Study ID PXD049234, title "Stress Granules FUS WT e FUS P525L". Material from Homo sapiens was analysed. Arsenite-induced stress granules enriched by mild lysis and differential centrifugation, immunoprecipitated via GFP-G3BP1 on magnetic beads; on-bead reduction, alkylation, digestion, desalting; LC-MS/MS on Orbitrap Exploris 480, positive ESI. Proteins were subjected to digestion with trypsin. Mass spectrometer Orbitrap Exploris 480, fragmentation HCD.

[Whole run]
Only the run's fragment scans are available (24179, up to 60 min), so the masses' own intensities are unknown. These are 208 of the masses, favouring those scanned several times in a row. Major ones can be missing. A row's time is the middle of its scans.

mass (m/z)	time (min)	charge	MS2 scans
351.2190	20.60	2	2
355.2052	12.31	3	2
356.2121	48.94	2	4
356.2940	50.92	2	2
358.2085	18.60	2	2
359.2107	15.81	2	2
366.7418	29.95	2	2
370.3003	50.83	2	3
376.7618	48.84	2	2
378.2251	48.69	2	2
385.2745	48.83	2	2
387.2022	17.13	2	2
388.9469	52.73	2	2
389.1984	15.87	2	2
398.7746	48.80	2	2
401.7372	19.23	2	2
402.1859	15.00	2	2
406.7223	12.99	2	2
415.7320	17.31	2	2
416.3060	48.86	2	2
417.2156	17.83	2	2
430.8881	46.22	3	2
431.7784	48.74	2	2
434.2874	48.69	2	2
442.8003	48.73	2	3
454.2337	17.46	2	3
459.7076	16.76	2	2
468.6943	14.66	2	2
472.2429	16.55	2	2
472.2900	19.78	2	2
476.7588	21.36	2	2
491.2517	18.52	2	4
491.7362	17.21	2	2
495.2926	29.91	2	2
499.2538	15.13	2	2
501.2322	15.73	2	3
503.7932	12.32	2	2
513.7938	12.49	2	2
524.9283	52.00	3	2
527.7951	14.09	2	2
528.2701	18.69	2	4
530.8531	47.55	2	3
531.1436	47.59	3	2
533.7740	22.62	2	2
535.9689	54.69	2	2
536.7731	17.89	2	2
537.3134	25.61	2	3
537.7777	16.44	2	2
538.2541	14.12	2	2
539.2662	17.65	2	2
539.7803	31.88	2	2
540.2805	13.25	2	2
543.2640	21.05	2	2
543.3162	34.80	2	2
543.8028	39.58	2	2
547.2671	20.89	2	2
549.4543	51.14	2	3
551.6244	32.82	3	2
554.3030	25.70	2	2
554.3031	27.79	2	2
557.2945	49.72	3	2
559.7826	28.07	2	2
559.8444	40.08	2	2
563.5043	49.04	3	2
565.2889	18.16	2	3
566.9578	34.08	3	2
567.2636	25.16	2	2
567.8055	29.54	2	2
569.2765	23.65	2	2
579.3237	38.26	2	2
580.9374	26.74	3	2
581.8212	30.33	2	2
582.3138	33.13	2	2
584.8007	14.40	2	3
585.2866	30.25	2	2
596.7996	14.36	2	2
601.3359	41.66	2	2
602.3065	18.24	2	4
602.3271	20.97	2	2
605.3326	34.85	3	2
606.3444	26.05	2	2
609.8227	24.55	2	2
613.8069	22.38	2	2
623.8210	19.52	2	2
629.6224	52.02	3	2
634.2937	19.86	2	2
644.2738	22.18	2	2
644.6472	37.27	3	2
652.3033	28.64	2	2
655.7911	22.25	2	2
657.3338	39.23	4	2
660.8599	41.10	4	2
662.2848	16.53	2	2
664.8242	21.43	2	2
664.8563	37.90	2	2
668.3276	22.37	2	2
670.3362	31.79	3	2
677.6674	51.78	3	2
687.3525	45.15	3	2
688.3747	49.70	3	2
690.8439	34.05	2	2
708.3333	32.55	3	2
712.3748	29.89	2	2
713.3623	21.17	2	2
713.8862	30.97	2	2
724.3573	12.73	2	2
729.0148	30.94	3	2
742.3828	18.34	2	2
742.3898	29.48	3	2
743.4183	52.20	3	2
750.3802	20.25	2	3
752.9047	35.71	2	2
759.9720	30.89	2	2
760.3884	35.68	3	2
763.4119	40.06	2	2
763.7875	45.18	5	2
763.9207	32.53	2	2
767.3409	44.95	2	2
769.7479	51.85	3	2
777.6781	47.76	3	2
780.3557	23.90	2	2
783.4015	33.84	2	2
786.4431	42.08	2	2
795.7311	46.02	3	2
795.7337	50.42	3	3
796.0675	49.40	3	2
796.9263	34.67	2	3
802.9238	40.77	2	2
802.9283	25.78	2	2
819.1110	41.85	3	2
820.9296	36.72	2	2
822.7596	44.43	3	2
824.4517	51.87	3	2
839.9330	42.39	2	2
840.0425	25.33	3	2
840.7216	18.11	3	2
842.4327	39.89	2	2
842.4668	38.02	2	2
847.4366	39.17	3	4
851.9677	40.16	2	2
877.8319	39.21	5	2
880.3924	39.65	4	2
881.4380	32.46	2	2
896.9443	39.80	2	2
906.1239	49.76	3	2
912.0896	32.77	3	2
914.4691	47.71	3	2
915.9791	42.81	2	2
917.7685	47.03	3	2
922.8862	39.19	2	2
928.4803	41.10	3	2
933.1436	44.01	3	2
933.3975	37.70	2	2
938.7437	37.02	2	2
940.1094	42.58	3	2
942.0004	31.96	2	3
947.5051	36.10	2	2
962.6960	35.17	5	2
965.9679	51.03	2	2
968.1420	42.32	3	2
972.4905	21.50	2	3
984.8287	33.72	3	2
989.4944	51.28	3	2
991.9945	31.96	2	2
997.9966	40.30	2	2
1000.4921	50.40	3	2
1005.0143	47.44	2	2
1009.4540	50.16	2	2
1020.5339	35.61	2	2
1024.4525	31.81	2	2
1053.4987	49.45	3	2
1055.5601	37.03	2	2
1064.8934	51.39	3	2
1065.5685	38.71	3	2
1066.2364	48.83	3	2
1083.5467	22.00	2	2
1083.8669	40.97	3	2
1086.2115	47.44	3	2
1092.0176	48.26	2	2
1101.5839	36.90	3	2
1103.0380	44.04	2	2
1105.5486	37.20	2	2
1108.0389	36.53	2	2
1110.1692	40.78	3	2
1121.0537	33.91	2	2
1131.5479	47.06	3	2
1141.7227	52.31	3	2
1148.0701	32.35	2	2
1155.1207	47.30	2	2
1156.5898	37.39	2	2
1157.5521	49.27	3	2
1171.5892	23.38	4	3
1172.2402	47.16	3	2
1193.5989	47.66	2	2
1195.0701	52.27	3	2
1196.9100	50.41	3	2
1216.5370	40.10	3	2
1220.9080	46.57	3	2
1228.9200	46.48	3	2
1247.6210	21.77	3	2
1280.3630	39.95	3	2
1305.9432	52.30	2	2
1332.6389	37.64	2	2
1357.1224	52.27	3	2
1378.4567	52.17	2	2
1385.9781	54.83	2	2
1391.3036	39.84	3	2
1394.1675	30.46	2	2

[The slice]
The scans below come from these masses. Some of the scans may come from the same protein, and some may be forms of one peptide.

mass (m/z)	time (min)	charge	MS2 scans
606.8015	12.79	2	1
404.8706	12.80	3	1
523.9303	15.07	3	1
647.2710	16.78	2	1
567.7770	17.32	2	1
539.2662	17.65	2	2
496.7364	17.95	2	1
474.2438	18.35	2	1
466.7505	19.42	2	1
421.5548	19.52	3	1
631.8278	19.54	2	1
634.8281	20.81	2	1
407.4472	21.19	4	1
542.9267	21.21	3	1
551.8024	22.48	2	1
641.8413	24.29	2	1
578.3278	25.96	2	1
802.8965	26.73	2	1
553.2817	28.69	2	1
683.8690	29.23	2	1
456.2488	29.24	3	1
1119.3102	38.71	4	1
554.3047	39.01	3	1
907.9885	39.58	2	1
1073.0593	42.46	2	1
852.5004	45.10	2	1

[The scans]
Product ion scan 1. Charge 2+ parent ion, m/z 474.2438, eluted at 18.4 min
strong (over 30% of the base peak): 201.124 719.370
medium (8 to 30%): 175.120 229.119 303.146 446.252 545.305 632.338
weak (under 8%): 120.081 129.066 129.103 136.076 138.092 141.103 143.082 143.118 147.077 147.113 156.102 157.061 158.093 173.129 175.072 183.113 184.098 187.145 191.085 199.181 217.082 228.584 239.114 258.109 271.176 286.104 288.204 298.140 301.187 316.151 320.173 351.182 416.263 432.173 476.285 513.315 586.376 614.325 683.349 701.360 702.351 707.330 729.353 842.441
Peak labels:
  147.077 internal SS-CO
  157.061 internal SS-H2O
  158.093 y1-NH3
  175.072 internal SS
  175.120 y1
  201.124 a2
  217.082 internal SE
  229.119 b2
  258.109 internal EQ
  271.176 y2-NH3
  288.204 y2
  298.140 b3-H2O
  316.151 b3
  351.182 y6-H2O²⁺
  416.263 y3
  432.173 internal SSEQ
  545.305 y4
  614.325 y5-H2O
  632.338 y5
  701.360 y6-H2O
  719.370 y6
Proposed peptide: DLSSEQIR
Estimated probability: 0.99
Source protein: Centrosomal protein of 128 kDa (CEP128, Q6ZU80)

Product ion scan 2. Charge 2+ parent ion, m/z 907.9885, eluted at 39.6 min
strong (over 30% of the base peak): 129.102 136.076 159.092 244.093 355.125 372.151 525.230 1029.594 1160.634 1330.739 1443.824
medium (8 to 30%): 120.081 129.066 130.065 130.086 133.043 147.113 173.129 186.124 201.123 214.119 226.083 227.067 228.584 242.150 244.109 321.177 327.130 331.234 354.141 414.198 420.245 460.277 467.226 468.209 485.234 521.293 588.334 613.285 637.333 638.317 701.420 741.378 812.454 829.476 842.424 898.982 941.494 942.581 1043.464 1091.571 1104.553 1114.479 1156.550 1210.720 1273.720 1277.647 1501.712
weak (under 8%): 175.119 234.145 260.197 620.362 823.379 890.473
Peak labels:
  129.102 y1-H2O
  130.086 y1-NH3
  147.113 y1
  173.129 internal SL-CO
  201.123 internal SL
  226.083 b2-H2O
  227.067 b2-NH3
  242.150 internal QL
  244.093 b2
  260.197 y2
  331.234 y3
  354.141 b3-H2O
  355.125 b3-NH3
  372.151 b3
  414.198 internal DQLG
  460.277 y4
  467.226 b4-H2O
  468.209 b4-NH3
  485.234 b4
  525.230 b5-NH3
  588.334 y5
  637.333 b6-H2O
  638.317 b6-NH3
  701.420 y6
  812.454 y7-NH3
  829.476 y7
  898.982 parent-H2O²⁺
  1029.594 y9
  1160.634 y10
  1273.720 y11
  1330.739 y12
  1443.824 y13
Proposed peptide: QDQLGLMSLQLQEALK
Estimated probability: 0.99
Source protein: Centrosomal protein of 128 kDa (CEP128, Q6ZU80)

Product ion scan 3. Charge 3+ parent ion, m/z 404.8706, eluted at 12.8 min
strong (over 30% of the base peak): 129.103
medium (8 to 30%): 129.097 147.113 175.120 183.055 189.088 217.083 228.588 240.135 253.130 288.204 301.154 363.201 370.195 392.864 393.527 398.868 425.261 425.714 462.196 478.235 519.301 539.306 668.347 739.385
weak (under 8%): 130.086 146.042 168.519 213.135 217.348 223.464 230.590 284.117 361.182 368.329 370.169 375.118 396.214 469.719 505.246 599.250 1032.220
Peak labels:
  175.120 y1
  213.135 y3²⁺
  240.135 b2-H2O
  288.204 y2
  370.195 y6²⁺
  398.868 parent-H2O³⁺
  425.261 y3
  425.714 y7-H2O²⁺
  469.719 y8-NH3²⁺
  478.235 y8²⁺
  539.306 y4
  668.347 y5
  739.385 y6
Proposed peptide: EKSEAENHIR
Estimated probability: 0.99
Source protein: Centrosomal protein of 128 kDa (CEP128, Q6ZU80)

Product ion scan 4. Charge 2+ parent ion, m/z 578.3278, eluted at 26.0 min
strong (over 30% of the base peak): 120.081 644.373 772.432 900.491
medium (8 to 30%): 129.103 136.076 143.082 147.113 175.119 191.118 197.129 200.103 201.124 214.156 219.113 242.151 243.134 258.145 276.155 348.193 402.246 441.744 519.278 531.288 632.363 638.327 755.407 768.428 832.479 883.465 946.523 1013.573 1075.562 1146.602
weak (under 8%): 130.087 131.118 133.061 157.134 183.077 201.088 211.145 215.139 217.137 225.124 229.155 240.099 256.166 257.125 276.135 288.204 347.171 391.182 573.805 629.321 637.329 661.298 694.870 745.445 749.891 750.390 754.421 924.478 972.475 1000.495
Peak labels:
  143.082 b2
  175.119 y1
  256.166 b3
  288.204 y2
  402.246 y3
  441.744 y7-H2O²⁺
  531.288 y4
  644.373 y5
  755.407 y6-NH3
  772.432 y6
  883.465 y7-NH3
  900.491 y7
  1013.573 y8
Proposed peptide: AALQQIENLR
Estimated probability: 0.99
Source protein: Centrosomal protein of 128 kDa (CEP128, Q6ZU80)

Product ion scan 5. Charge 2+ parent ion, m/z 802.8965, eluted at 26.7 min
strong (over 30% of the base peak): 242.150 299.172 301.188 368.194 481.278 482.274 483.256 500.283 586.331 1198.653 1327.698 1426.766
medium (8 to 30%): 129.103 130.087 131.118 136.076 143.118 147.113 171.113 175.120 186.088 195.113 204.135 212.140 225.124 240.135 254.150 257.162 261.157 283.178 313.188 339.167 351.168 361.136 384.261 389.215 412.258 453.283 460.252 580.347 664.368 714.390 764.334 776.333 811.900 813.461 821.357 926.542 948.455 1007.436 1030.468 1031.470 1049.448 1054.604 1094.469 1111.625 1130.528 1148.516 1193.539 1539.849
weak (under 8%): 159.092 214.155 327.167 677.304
Peak labels:
  159.092 W immonium
  214.155 a2
  225.124 b2-NH3
  242.150 b2
  261.157 y2
  299.172 b3
  384.261 a4
  389.215 y3
  412.258 b4
  460.252 y4
  580.347 b6-H2O
  677.304 y6
  764.334 y7
  821.357 y8
  1007.436 y9
  1094.469 y10
  1193.539 y11
Proposed peptide: LQGIVSWGSGC(cam)AQKN
Estimated probability: 0.99
Source protein: Serine protease 1 (PRSS1, P00760, Bos taurus), a common contaminant

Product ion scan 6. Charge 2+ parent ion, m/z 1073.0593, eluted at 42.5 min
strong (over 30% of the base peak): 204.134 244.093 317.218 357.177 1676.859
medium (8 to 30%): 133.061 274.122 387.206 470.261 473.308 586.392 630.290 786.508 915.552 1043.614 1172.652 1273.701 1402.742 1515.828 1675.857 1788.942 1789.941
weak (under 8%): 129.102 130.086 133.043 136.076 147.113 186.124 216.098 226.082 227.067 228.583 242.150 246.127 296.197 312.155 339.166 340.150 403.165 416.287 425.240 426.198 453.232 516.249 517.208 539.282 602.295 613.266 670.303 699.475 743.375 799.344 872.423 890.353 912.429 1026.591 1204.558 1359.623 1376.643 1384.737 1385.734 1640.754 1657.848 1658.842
Peak labels:
  129.102 y1-H2O
  130.086 y1-NH3
  133.043 C(cam) immonium
  147.113 y1
  186.124 y2-H2O
  204.134 y2
  216.098 a2
  226.082 b2-H2O
  227.067 b2-NH3
  242.150 internal QL
  244.093 b2
  246.127 internal LC(cam)-CO
  274.122 internal LC(cam)
  317.218 y3
  339.166 b3-H2O
  340.150 b3-NH3
  357.177 b3
  387.206 internal LLC(cam)
  403.165 internal C(cam)LE
  416.287 y4
  453.232 b4-NH3
  470.261 b4
  473.308 y5
  516.249 internal LC(cam)LE
  586.392 y6
  602.295 a5
  613.266 b5-NH3
  630.290 b5
  699.475 y7
  743.375 b6
  786.508 y8
  872.423 b7
  915.552 y9
  1026.591 y10-NH3
  1043.614 y10
  1172.652 y11
  1273.701 y12
  1384.737 y13-H2O
  1385.734 y13-H2O+i
  1402.742 y13
  1515.828 y14
  1657.848 y15-H2O
  1658.842 y15-NH3
  1675.857 y15
  1676.859 y15+i
  1788.942 y16
  1789.941 y16+i
Proposed peptide: DQLLC(cam)LETEQESILGVIGK
Estimated probability: 0.99
Source protein: Centrosomal protein of 128 kDa (CEP128, Q6ZU80)

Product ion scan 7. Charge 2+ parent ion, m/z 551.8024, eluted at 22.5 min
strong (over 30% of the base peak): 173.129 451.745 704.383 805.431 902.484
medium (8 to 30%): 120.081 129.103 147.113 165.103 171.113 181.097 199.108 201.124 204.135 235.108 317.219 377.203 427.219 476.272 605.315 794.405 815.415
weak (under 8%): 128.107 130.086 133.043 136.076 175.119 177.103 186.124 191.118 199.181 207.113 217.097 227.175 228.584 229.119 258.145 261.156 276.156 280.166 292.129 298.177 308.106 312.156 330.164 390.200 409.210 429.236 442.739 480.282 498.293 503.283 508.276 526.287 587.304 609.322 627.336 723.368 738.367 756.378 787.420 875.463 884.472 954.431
Peak labels:
  129.103 y1-H2O
  130.086 y1-NH3
  147.113 y1
  171.113 internal PT-CO
  173.129 a2
  181.097 internal PT-H2O
  199.108 internal PT
  201.124 b2
  229.119 internal VE
  258.145 y2-H2O
  276.156 y2
  280.166 b3-H2O
  298.177 b3
  312.156 internal TVE-H2O
  330.164 internal TVE
  377.203 y3
  427.219 internal PTVE
  429.236 internal TVEV
  442.739 y8-H2O²⁺
  451.745 y8²⁺
  476.272 y4
  480.282 b5-H2O
  498.293 b5
  526.287 internal PTVEV
  587.304 y5-H2O
  605.315 y5
  609.322 b6-H2O
  627.336 b6
  704.383 y6
  787.420 y7-H2O
  805.431 y7
  884.472 y8-H2O
  902.484 y8
Proposed peptide: SLPTVEVTEK
Estimated probability: 0.99
Source protein: Centrosomal protein of 128 kDa (CEP128, Q6ZU80)

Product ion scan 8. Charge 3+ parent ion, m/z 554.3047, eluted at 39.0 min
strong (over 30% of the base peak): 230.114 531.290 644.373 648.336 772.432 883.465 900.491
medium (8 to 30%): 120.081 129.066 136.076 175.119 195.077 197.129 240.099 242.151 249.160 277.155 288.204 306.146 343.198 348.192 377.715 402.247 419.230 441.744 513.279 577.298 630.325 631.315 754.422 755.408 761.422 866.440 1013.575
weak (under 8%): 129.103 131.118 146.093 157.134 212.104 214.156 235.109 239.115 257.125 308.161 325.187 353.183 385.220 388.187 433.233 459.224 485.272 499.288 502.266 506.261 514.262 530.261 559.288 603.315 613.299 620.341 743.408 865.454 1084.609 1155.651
Against scan 4, the neutral mass is about 505.25 Da heavier. Shared peaks include scan 4's y1, y2, y3, y4, y5, y6, y7 and y8. Shifted by that mass: that scan's b2 to 648.336 (b6 here), b3 to 761.422 (b7 here).
Peak labels:
  136.076 Y immonium
  175.119 y1
  212.104 b2-H2O
  214.156 internal QL-CO
  230.114 b2
  235.109 internal YA
  242.151 internal QL
  249.160 internal LY-CO
  257.125 internal QQ
  277.155 internal LY
  288.204 y2
  306.146 internal YAA
  325.187 b3-H2O
  343.198 b3
  348.192 internal LYA
  377.715 y6-H2O²⁺
  385.220 y3-NH3
  402.247 y3
  419.230 internal LYAA
  441.744 y7-H2O²⁺
  506.261 b4
  513.279 y4-H2O
  514.262 y4-NH3
  531.290 y4
  559.288 b5-H2O
  577.298 b5
  620.341 a6
  630.325 b6-H2O
  631.315 b6-NH3
  644.373 y5
  648.336 b6
  743.408 b7-H2O
  754.422 y6-H2O
  755.408 y6-NH3
  761.422 b7
  772.432 y6
  883.465 y7-NH3
  900.491 y7
  1013.575 y8
  1084.609 y9
  1155.651 y10
Proposed peptide: TQLYAALQQIENLR
Estimated probability: 0.99
Source protein: Centrosomal protein of 128 kDa (CEP128, Q6ZU80)

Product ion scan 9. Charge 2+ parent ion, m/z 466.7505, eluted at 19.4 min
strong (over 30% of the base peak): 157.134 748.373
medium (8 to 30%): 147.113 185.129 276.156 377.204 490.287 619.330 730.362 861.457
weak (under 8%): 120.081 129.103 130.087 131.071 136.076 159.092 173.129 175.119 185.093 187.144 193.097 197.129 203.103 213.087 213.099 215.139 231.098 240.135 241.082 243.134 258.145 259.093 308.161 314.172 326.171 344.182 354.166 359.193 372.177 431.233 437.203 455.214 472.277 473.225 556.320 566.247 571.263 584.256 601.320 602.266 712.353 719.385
Peak labels:
  129.103 y1-H2O
  130.087 y1-NH3
  147.113 y1
  157.134 a2
  185.129 b2
  187.144 internal LT-CO
  197.129 internal LT-H2O
  203.103 internal TE-CO
  213.087 internal TE-H2O
  215.139 internal LT
  231.098 internal TE
  241.082 internal EE-H2O
  243.134 internal LE
  258.145 y2-H2O
  259.093 internal EE
  276.156 y2
  314.172 b3
  326.171 internal ELT-H2O
  344.182 internal ELT
  354.166 internal LEE-H2O
  359.193 y3-H2O
  372.177 internal LEE
  377.204 y3
  431.233 y7²⁺
  472.277 y4-H2O
  473.225 internal EELT
  490.287 y4
  601.320 y5-H2O
  619.330 y5
  730.362 y6-H2O
  748.373 y6
  861.457 y7
Proposed peptide: ALEELTEK
Estimated probability: 0.99
Source protein: Centrosomal protein of 128 kDa (CEP128, Q6ZU80)

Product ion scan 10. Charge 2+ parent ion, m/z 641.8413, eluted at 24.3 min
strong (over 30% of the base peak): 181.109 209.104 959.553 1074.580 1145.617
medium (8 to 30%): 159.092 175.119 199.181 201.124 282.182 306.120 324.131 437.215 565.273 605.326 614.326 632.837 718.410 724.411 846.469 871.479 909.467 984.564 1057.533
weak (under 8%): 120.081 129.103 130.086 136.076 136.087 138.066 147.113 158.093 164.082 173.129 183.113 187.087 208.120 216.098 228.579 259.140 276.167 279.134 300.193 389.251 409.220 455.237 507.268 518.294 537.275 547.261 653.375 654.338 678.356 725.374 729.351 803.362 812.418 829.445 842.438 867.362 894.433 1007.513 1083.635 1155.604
Peak labels:
  158.093 y1-NH3
  173.129 internal IS-CO
  175.119 y1
  181.109 a2
  183.113 internal IS-H2O
  201.124 internal IS
  209.104 b2
  259.140 y2-NH3
  276.167 y2
  306.120 b3-H2O
  324.131 b3
  389.251 y3
  409.220 a4
  437.215 b4
  518.294 y4
  537.275 a5
  547.261 b5-H2O
  565.273 b5
  605.326 y5
  632.837 parent-H2O²⁺
  678.356 b6
  718.410 y6
  829.445 y7-NH3
  846.469 y7
  894.433 b8
  959.553 y8
  1007.513 b9
  1074.580 y9
  1145.617 y10
Proposed peptide: HADLQISELTR
Estimated probability: 0.99
Source protein: Centrosomal protein of 128 kDa (CEP128, Q6ZU80)

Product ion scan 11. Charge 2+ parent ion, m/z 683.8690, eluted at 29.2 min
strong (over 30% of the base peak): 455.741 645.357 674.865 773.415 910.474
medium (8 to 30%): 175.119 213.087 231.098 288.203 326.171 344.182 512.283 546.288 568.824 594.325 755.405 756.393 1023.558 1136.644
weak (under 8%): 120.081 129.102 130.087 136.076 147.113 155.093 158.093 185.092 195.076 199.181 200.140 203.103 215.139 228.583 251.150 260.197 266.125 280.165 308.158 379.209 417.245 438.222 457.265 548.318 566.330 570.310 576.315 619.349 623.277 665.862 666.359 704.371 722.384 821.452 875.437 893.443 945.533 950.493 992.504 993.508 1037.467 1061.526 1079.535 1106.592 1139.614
Peak labels:
  158.093 y1-NH3
  175.119 y1
  203.103 a2
  213.087 b2-H2O
  215.139 internal TL
  231.098 b2
  251.150 internal LH
  266.125 internal HQ
  288.203 y2
  326.171 b3-H2O
  344.182 b3
  379.209 internal LHQ
  417.245 y3
  455.741 y7²⁺
  457.265 b4
  512.283 y8²⁺
  546.288 y4
  566.330 a5
  568.824 y9²⁺
  576.315 b5-H2O
  594.325 b5
  619.349 y10²⁺
  645.357 y5
  674.865 parent-H2O²⁺
  704.371 b6-H2O
  722.384 b6
  755.405 y6-H2O
  756.393 y6-NH3
  773.415 y6
  821.452 b7
  893.443 y7-NH3
  910.474 y7
  950.493 b8
  1023.558 y8
  1061.526 b9-H2O
  1079.535 b9
  1136.644 y9
Proposed peptide: ETLLHQVEELR
Estimated probability: 0.99
Source protein: Centrosomal protein of 128 kDa (CEP128, Q6ZU80)

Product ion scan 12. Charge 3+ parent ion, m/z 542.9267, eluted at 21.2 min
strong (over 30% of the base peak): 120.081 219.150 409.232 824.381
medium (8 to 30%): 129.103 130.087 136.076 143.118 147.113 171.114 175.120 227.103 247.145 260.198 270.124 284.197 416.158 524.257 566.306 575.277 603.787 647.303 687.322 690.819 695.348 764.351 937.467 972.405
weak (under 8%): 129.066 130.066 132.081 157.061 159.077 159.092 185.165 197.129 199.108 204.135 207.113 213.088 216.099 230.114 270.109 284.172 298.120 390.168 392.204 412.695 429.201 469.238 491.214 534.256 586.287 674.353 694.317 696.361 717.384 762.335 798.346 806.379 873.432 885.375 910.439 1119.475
Peak labels:
  120.081 F immonium
  136.076 Y immonium
  175.120 y1
  213.088 internal PD
  219.150 a2
  247.145 b2
  270.109 internal GPD
  392.204 y3-NH3
  409.232 y3
  412.695 y6²⁺
  416.158 internal HYD
  469.238 y7²⁺
  524.257 y4
  575.277 b6
  603.787 y10²⁺
  647.303 y11²⁺
  687.322 y5
  690.819 y12²⁺
  764.351 y13²⁺
  806.379 y6-H2O
  824.381 y6
  937.467 y7
Proposed peptide: VFSSGPDIHYDPHR
Estimated probability: 0.99
Source protein: Centrosomal protein of 128 kDa (CEP128, Q6ZU80)

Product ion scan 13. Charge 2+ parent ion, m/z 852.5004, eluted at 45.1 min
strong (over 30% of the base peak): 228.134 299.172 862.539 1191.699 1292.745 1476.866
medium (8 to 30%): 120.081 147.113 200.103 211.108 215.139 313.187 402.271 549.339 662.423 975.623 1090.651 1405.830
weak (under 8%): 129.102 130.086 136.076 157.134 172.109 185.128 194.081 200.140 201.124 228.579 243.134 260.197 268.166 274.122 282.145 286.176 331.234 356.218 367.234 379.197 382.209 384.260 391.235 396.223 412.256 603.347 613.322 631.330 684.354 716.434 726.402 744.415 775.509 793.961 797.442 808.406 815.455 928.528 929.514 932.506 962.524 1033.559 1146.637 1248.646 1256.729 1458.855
Peak labels:
  120.081 F immonium
  129.102 y1-H2O
  130.086 y1-NH3
  147.113 y1
  157.134 internal AL-CO
  172.109 internal QA-CO
  185.128 internal AL
  200.103 internal QA
  200.140 a2
  201.124 internal IS
  211.108 b2-NH3
  215.139 internal LT
  228.134 b2
  260.197 y2
  268.166 internal ALT-H2O
  282.145 b3-NH3
  286.176 internal ALT
  299.172 b3
  313.187 internal QAL
  331.234 y3
  384.260 y4-H2O
  402.271 y4
  412.256 b4
  549.339 y5
  662.423 y6
  775.509 y7
  793.961 y15-H2O²⁺
  862.539 y8
  975.623 y9
  1090.651 y10
  1191.699 y11
  1292.745 y12
  1405.830 y13
  1458.855 y14-H2O
  1476.866 y14
Proposed peptide: VQALTTDISLIFAALK
Estimated probability: 0.99
Source protein: La-related protein 1 (LARP1, Q6PKG0)

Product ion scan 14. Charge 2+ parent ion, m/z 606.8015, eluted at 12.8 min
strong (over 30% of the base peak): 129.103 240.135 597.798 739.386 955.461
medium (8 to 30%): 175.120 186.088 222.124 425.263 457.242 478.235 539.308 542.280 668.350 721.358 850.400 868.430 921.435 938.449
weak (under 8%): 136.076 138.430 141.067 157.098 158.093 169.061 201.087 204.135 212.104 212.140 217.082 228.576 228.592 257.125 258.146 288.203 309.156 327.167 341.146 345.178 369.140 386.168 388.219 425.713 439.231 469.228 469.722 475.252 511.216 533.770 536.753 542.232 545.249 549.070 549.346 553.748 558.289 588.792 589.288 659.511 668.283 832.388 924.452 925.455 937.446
The same neutral mass as scan 3, at another charge and at about the same time. Recurring here: scan 3's y1, y2, y3, y4, y5, y6 and y8²⁺.
Peak labels:
  158.093 y1-NH3
  175.120 y1
  201.087 internal EA
  217.082 internal SE
  240.135 b2-H2O
  258.146 b2
  288.203 y2
  327.167 b3-H2O
  345.178 b3
  425.263 y3
  425.713 y7-H2O²⁺
  469.228 y8-H2O²⁺
  469.722 y8-NH3²⁺
  478.235 y8²⁺
  533.770 y9-NH3²⁺
  539.308 y4
  542.280 y9²⁺
  597.798 parent-H2O²⁺
  668.350 y5
  739.386 y6
  868.430 y7
  937.446 y8-H2O
  955.461 y8
Proposed peptide: EKSEAENHIR
Estimated probability: 0.99
Source protein: Centrosomal protein of 128 kDa (CEP128, Q6ZU80)

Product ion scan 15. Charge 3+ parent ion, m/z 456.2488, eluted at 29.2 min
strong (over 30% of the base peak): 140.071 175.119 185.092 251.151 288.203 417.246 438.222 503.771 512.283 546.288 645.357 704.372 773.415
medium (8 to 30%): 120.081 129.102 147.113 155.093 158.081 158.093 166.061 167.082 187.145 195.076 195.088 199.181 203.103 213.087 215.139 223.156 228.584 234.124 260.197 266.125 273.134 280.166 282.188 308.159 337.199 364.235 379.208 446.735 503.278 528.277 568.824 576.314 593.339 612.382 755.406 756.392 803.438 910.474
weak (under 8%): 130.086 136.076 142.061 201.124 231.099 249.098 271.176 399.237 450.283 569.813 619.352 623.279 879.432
Same neutral mass as scan 11, in a different charge state and at about the same time. Recurring here: that scan's y3, y4, y5, y6, y7, y8²⁺, y9²⁺ and y10²⁺.
Peak labels:
  158.093 y1-NH3
  175.119 y1
  187.145 internal TL-CO
  203.103 a2
  213.087 b2-H2O
  215.139 internal TL
  223.156 internal LH-CO
  231.099 b2
  251.151 internal LH
  266.125 internal HQ
  271.176 y2-NH3
  288.203 y2
  364.235 internal LLH
  379.208 internal LHQ
  399.237 y3-H2O
  417.246 y3
  446.735 y7-H2O²⁺
  503.278 y8-H2O²⁺
  503.771 y8-NH3²⁺
  512.283 y8²⁺
  528.277 y4-H2O
  546.288 y4
  568.824 y9²⁺
  576.314 b5-H2O
  619.352 y10²⁺
  645.357 y5
  704.372 b6-H2O
  755.406 y6-H2O
  756.392 y6-NH3
  773.415 y6
  803.438 b7-H2O
  910.474 y7
Proposed peptide: ETLLHQVEELR
Estimated probability: 0.99
Source protein: Centrosomal protein of 128 kDa (CEP128, Q6ZU80)

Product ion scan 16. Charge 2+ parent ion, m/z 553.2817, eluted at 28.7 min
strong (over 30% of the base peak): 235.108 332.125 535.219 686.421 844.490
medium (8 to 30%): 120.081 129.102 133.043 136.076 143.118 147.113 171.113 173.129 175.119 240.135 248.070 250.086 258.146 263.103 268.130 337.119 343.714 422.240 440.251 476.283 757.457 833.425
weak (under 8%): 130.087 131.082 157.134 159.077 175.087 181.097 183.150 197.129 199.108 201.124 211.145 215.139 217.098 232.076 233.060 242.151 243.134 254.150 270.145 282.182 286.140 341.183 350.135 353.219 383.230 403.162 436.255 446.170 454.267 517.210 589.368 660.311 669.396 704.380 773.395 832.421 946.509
Peak labels:
  133.043 C(cam) immonium
  143.118 a2
  171.113 b2
  232.076 y2-H2O
  240.135 b3-H2O
  250.086 y2
  258.146 b3
  268.130 internal PTS-H2O
  286.140 internal PTS
  337.119 y3
  353.219 b4-H2O
  440.251 b5-H2O
  446.170 internal PTSC(cam)
  517.210 y5-H2O
  535.219 y5
Proposed peptide: VASISLPTSC(cam)A
Estimated probability: 0.99
Source protein: Serine protease 1 (PRSS1, P00760, Bos taurus), a common contaminant

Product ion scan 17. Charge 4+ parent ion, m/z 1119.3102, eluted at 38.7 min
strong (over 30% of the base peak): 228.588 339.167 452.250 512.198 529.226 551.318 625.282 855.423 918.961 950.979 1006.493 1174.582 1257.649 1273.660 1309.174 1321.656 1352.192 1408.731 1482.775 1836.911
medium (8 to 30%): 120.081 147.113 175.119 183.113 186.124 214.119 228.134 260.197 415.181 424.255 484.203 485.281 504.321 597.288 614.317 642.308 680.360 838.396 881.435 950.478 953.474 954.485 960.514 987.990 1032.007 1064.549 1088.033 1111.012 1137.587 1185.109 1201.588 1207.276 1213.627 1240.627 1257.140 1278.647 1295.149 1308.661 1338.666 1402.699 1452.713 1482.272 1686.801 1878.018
Peak labels:
  120.081 F immonium
  147.113 y1
  260.197 y2
  415.181 b4
  504.321 y4
  512.198 b5-NH3
  529.226 b5
  614.317 a6
  625.282 b6-NH3
  642.308 b6
  838.396 b8-NH3
  855.423 b8
  918.961 y16²⁺
  954.485 b9
  960.514 y8
  1207.276 y32³⁺
  1213.627 b23-H2O²⁺
  1308.661 y23²⁺
  1309.174 y23²⁺+i
  1352.192 y24²⁺
  1402.699 b26-H2O²⁺
  1408.731 y25²⁺
  1482.272 y26²⁺
  1482.775 y26²⁺+i
  1836.911 y16
Proposed peptide: LGEDNINVVEGNEQFISASKSIVH(cam)PSYNSNTLNNDIMLIK
Estimated probability: 0.35
Source protein: Serine protease 1 (PRSS1, P00760, Bos taurus), a common contaminant, if the peptide is right

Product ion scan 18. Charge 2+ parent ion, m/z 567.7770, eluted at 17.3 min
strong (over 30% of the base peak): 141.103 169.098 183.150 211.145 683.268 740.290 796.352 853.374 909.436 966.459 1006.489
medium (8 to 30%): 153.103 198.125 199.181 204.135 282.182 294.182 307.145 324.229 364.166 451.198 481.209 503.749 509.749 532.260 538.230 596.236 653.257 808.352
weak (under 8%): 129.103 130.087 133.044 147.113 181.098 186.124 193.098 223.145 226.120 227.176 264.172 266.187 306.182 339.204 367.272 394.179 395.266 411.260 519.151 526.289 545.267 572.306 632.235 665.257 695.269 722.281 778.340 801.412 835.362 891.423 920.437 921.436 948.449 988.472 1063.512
Peak labels:
  129.103 y1-H2O
  130.087 y1-NH3
  133.044 C(cam) immonium
  141.103 a2
  147.113 y1
  169.098 b2
  183.150 internal PI-CO
  199.181 internal IL-CO
  211.145 internal PI
  227.176 internal IL
  264.172 b3-H2O
  282.182 b3
  307.145 y2
  324.229 internal PIL
  367.272 a4
  394.179 y3
  395.266 b4
  411.260 internal PILS
  481.209 y4
  532.260 y9²⁺
  653.257 y5
  722.281 y6-H2O
  740.290 y6
  835.362 y7-H2O
  853.374 y7
  948.449 y8-H2O
  966.459 y8
  1063.512 y9
Proposed peptide: APILSD(cam)SSC(cam)K
Estimated probability: 0.65
Source protein: Serine protease 1 (PRSS1, P00760, Bos taurus), a common contaminant, if the peptide is right

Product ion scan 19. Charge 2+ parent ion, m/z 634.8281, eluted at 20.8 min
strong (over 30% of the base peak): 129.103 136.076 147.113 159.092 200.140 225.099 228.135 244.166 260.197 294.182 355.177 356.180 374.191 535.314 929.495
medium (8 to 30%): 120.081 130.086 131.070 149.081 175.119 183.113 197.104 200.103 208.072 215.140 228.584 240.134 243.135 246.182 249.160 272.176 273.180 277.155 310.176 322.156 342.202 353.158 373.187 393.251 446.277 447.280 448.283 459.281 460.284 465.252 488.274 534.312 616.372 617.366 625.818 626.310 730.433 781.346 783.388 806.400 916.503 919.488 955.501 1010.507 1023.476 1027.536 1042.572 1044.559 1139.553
Peak labels:
  129.103 y1-H2O
  130.086 y1-NH3
  147.113 y1
  197.104 a2
  225.099 b2
  246.182 y2
  342.202 internal LEV
  353.158 b3
  625.818 parent-H2O²⁺
  626.310 parent-NH3²⁺
  730.433 y6
  781.346 b7
  916.503 y8
  1023.476 b9
  1027.536 y9-NH3
  1044.559 y9
Proposed peptide: SHQADLELEVK
Estimated probability: 0.99
Source protein: Centrosomal protein of 128 kDa (CEP128, Q6ZU80)

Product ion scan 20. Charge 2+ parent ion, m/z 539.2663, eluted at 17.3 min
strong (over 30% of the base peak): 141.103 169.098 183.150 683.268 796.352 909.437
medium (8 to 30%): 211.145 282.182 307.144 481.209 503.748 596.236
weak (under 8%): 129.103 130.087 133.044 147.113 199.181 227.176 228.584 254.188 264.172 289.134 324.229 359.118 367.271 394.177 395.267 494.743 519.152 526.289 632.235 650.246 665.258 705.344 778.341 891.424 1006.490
Peak labels:
  129.103 y1-H2O
  130.087 y1-NH3
  133.044 C(cam) immonium
  141.103 a2
  147.113 y1
  169.098 b2
  183.150 internal PI-CO
  199.181 internal IL-CO
  211.145 internal PI
  227.176 internal IL
  254.188 a3
  264.172 b3-H2O
  282.182 b3
  289.134 y2-H2O
  307.144 y2
  324.229 internal PIL
  367.271 a4
  394.177 y3
  395.267 b4
  481.209 y4
  494.743 y9-H2O²⁺
  503.748 y9²⁺
  526.289 internal PILSD
  596.236 y5
  665.258 y6-H2O
  683.268 y6
  778.341 y7-H2O
  796.352 y7
  891.424 y8-H2O
  909.437 y8
  1006.490 y9
Proposed peptide: APILSDSSC(cam)K
Estimated probability: 0.99
Source protein: Serine protease 1 (PRSS1, P00760, Bos taurus), a common contaminant

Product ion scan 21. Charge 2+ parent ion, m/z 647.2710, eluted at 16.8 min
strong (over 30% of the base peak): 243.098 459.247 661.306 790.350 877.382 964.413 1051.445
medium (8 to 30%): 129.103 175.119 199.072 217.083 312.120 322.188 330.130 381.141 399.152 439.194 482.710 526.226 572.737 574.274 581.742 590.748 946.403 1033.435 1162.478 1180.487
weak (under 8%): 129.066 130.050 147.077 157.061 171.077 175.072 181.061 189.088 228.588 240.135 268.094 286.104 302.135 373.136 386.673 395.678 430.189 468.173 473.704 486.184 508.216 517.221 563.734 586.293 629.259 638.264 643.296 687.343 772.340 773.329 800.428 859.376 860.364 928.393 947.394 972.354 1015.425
Peak labels:
  147.077 internal SS-CO
  157.061 internal SS-H2O
  175.072 internal SS
  175.119 y1
  189.088 internal ES-CO
  199.072 internal ES-H2O
  217.083 internal ES
  243.098 b2
  302.135 a3
  312.120 b3-H2O
  322.188 y2
  330.130 b3
  386.673 y6-H2O²⁺
  395.678 y6²⁺
  399.152 b4-H2O
  430.189 y7-H2O²⁺
  439.194 y7²⁺
  459.247 y3
  473.704 y8-H2O²⁺
  482.710 y8²⁺
  486.184 b5-H2O
  517.221 y9-H2O²⁺
  526.226 y9²⁺
  574.274 y4
  581.742 y10-H2O²⁺
  590.748 y10²⁺
  638.264 parent-H2O²⁺
  643.296 y5-H2O
  661.306 y5
  772.340 y6-H2O
  773.329 y6-NH3
  790.350 y6
  859.376 y7-H2O
  877.382 y7
  946.403 y8-H2O
  947.394 y8-NH3
  964.413 y8
  972.354 b9
  1033.435 y9-H2O
  1051.445 y9
  1162.478 y10-H2O
  1180.487 y10
Proposed peptide: (ac)-AESSSESDHFR
Estimated probability: 0.99
Source protein: Centrosomal protein of 128 kDa (CEP128, Q6ZU80)

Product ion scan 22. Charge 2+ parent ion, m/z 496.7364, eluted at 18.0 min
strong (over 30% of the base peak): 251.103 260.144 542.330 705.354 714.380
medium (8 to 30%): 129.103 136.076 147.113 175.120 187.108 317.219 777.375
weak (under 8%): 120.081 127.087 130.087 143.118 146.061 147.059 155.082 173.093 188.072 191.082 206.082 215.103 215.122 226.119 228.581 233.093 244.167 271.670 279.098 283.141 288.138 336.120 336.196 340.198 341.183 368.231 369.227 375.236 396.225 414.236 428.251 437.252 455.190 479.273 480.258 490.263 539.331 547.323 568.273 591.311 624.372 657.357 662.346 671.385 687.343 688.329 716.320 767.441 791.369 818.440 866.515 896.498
Peak labels:
  129.103 y1-H2O
  130.087 y1-NH3
  136.076 Y immonium
  147.113 y1
  226.119 internal PQ
  251.103 a2
  271.670 y5²⁺
  279.098 b2
  283.141 internal PQG
  317.219 y3
  336.120 b3
  396.225 internal PQGI
  428.251 y4-NH3
  542.330 y5
  657.357 y6
  714.380 y7
Proposed peptide: DYGDPQGIK
Estimated probability: 0.99
Source protein: Centrosomal protein of 128 kDa (CEP128, Q6ZU80)
Probable co-eluting peptide: DVDDATLSR, 2+, precursor 496.24. Ions: y1 175.120, b2 215.103, y3 375.236, y5 547.323, y6 662.346, y7 777.375

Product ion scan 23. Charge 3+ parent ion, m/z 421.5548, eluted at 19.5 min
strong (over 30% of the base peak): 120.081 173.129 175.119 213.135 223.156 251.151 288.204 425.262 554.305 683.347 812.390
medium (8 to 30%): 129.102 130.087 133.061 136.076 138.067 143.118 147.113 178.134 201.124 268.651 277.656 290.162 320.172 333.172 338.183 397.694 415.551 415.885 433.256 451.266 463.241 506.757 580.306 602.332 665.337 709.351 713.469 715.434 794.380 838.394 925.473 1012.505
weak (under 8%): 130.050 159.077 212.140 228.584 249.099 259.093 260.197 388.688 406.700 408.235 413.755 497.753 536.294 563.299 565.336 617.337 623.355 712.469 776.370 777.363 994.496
Peak labels:
  173.129 internal IS-CO
  175.119 y1
  201.124 internal IS
  213.135 y3²⁺
  223.156 a2
  251.151 b2
  259.093 internal EE
  268.651 y4-H2O²⁺
  277.656 y4²⁺
  288.204 y2
  320.172 b3-H2O
  333.172 y5-H2O²⁺
  338.183 b3
  397.694 y6-H2O²⁺
  406.700 y6²⁺
  408.235 y3-NH3
  415.551 parent-H2O³⁺
  415.885 parent-H2O³⁺+i
  425.262 y3
  433.256 b4-H2O
  451.266 b4
  463.241 y7²⁺
  497.753 y8-H2O²⁺
  506.757 y8²⁺
  536.294 y4-H2O
  554.305 y4
  563.299 y9²⁺
  580.306 b5
  665.337 y5-H2O
  683.347 y5
  709.351 b6
  794.380 y6-H2O
  812.390 y6
  838.394 b7
  925.473 y7
  994.496 y8-H2O
  1012.505 y8
Proposed peptide: HISIEEEHLR
Estimated probability: 0.99
Source protein: Centrosomal protein of 128 kDa (CEP128, Q6ZU80)

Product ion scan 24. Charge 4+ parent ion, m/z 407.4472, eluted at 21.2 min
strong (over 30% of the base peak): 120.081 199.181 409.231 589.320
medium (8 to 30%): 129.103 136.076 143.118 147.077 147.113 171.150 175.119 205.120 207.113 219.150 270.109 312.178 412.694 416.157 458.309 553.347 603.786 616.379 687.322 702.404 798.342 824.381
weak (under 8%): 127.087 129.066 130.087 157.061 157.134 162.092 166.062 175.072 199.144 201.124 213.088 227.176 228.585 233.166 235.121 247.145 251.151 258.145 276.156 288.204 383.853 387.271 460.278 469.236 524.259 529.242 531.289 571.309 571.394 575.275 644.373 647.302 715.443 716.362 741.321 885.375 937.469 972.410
Same neutral mass as scan 12, in a different charge state and at about the same time. The peaks in common include that scan's y4, y5, y6, y6²⁺, y7, y7²⁺, y10²⁺ and y11²⁺.
Peak labels:
  120.081 F immonium
  136.076 Y immonium
  147.077 internal SS-CO
  157.061 internal SS-H2O
  175.072 internal SS
  175.119 y1
  205.120 y3²⁺
  213.088 internal PD
  219.150 a2
  235.121 internal PH
  247.145 b2
  251.151 internal IH
  270.109 internal GPD
  312.178 y2
  383.853 y9³⁺
  409.231 y3
  412.694 y6²⁺
  416.157 internal HYD
  469.236 y7²⁺
  524.259 y4
  529.242 internal DIHY
  603.786 y10²⁺
  647.302 y11²⁺
  687.322 y5
  741.321 internal PDIHYD
  824.381 y6
  937.469 y7
Proposed peptide: VFSSGPDIHYDPHR
Estimated probability: 0.99
Source protein: Centrosomal protein of 128 kDa (CEP128, Q6ZU80)

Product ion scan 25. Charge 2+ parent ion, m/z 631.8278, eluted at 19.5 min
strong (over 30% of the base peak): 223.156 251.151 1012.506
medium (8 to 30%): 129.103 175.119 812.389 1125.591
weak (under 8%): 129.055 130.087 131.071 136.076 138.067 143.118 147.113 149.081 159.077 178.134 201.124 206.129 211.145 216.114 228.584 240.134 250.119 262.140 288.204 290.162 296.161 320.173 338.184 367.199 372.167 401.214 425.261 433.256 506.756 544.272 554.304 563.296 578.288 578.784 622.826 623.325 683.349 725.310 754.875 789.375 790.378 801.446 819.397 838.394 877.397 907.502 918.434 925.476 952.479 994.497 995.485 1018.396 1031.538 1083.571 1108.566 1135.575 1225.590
The same neutral mass as scan 23, at another charge and at about the same time. Recurring here: that scan's y3, y4, y5, y6, y7, y8, y8²⁺ and y9²⁺.
Peak labels:
  175.119 y1
  201.124 internal IS
  223.156 a2
  251.151 b2
  288.204 y2
  320.173 b3-H2O
  338.184 b3
  425.261 y3
  433.256 b4-H2O
  506.756 y8²⁺
  554.304 y4
  563.296 y9²⁺
  622.826 parent-H2O²⁺
  623.325 parent-H2O²⁺+i
  683.349 y5
  812.389 y6
  838.394 b7
  925.476 y7
  994.497 y8-H2O
  995.485 y8-NH3
  1012.506 y8
  1108.566 y9-NH3
  1125.591 y9
Proposed peptide: HISIEEEHLR
Estimated probability: 0.99
Source protein: Centrosomal protein of 128 kDa (CEP128, Q6ZU80)

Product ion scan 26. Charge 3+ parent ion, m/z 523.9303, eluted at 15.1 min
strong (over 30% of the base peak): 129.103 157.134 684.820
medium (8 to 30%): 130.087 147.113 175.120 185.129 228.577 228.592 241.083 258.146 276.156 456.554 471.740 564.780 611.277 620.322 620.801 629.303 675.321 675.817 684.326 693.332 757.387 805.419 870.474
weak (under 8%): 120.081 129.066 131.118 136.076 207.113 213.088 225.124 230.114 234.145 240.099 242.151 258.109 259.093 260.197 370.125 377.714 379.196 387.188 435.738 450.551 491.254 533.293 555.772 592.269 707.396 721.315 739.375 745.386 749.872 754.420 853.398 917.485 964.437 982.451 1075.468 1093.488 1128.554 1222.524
Peak labels:
  129.103 y1-H2O
  130.087 y1-NH3
  147.113 y1
  157.134 a2
  185.129 b2
  230.114 internal QE-CO
  240.099 internal QE-H2O
  241.083 internal EE-H2O
  242.151 internal LQ
  258.109 internal QE
  258.146 y2-H2O
  259.093 internal EE
  276.156 y2
  379.196 y6²⁺
  387.188 y3-H2O
  435.738 y7²⁺
  491.254 y8-H2O²⁺
  533.293 y4
  555.772 y9-H2O²⁺
  564.780 y9²⁺
  620.322 y5
  629.303 y10²⁺
  684.326 y11-H2O²⁺
  684.820 y11-NH3²⁺
  693.332 y11²⁺
  739.375 y6-H2O
  749.872 y12²⁺
  757.387 y6
  870.474 y7
  1128.554 y9
Proposed peptide: ALQEEELHSKEEK
Estimated probability: 0.99
Source protein: Centrosomal protein of 128 kDa (CEP128, Q6ZU80)

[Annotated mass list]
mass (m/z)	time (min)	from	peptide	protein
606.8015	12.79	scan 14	EKSEAENHIR	CEP128
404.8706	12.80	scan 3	EKSEAENHIR	CEP128
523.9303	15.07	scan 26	ALQEEELHSKEEK	CEP128
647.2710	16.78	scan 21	(ac)-AESSSESDHFR	CEP128
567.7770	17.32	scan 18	APILSD(cam)SSC(cam)K (uncertain)	PRSS1 of Bos taurus, a contaminant, if the peptide is right
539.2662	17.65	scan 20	APILSDSSC(cam)K	PRSS1 of Bos taurus, a contaminant
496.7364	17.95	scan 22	DYGDPQGIK	CEP128
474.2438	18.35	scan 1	DLSSEQIR	CEP128
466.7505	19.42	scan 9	ALEELTEK	CEP128
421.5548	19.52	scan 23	HISIEEEHLR	CEP128
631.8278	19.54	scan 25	HISIEEEHLR	CEP128
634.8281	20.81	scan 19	SHQADLELEVK	CEP128
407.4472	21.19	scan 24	VFSSGPDIHYDPHR	CEP128
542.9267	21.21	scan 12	VFSSGPDIHYDPHR	CEP128
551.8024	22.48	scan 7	SLPTVEVTEK	CEP128
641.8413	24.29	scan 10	HADLQISELTR	CEP128
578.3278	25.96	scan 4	AALQQIENLR	CEP128
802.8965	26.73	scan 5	LQGIVSWGSGC(cam)AQKN	PRSS1 of Bos taurus, a contaminant
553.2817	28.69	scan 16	VASISLPTSC(cam)A	PRSS1 of Bos taurus, a contaminant
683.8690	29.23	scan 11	ETLLHQVEELR	CEP128
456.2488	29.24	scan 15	ETLLHQVEELR	CEP128
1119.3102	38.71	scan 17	LGEDNINVVEGNEQFISASKSIVH(cam)PSYNSNTLNNDIMLIK (only a guess)	PRSS1 of Bos taurus, a contaminant, if the peptide is right
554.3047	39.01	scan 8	TQLYAALQQIENLR	CEP128
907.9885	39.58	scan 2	QDQLGLMSLQLQEALK	CEP128
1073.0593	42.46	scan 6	DQLLC(cam)LETEQESILGVIGK	CEP128
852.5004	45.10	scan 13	VQALTTDISLIFAALK	LARP1

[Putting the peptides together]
- Scans 1, 2, 3, 4, 6, 7, 8, 9, 10, 11, 12, 14, 15, 19, 21, 22, 23, 24, 25 and 26: 16 peptides of Centrosomal protein of 128 kDa (CEP128, Q6ZU80). These scans cover residues 2-12, 31-40, 133-141, 170-177, 199-206, 242-257, 303-313, 439-449, 530-543, 554-566, 572-582, 725-734, 795-804, 815-833 and 852-865 of its 1094 residues.
- Scans 5, 16 and 20: 3 peptides of Serine protease 1 (PRSS1, P00760, Bos taurus), a common contaminant. These scans cover residues 123-133, 163-172 and 210-224 of its 246 residues. Scans 17 and 18 may belong here too.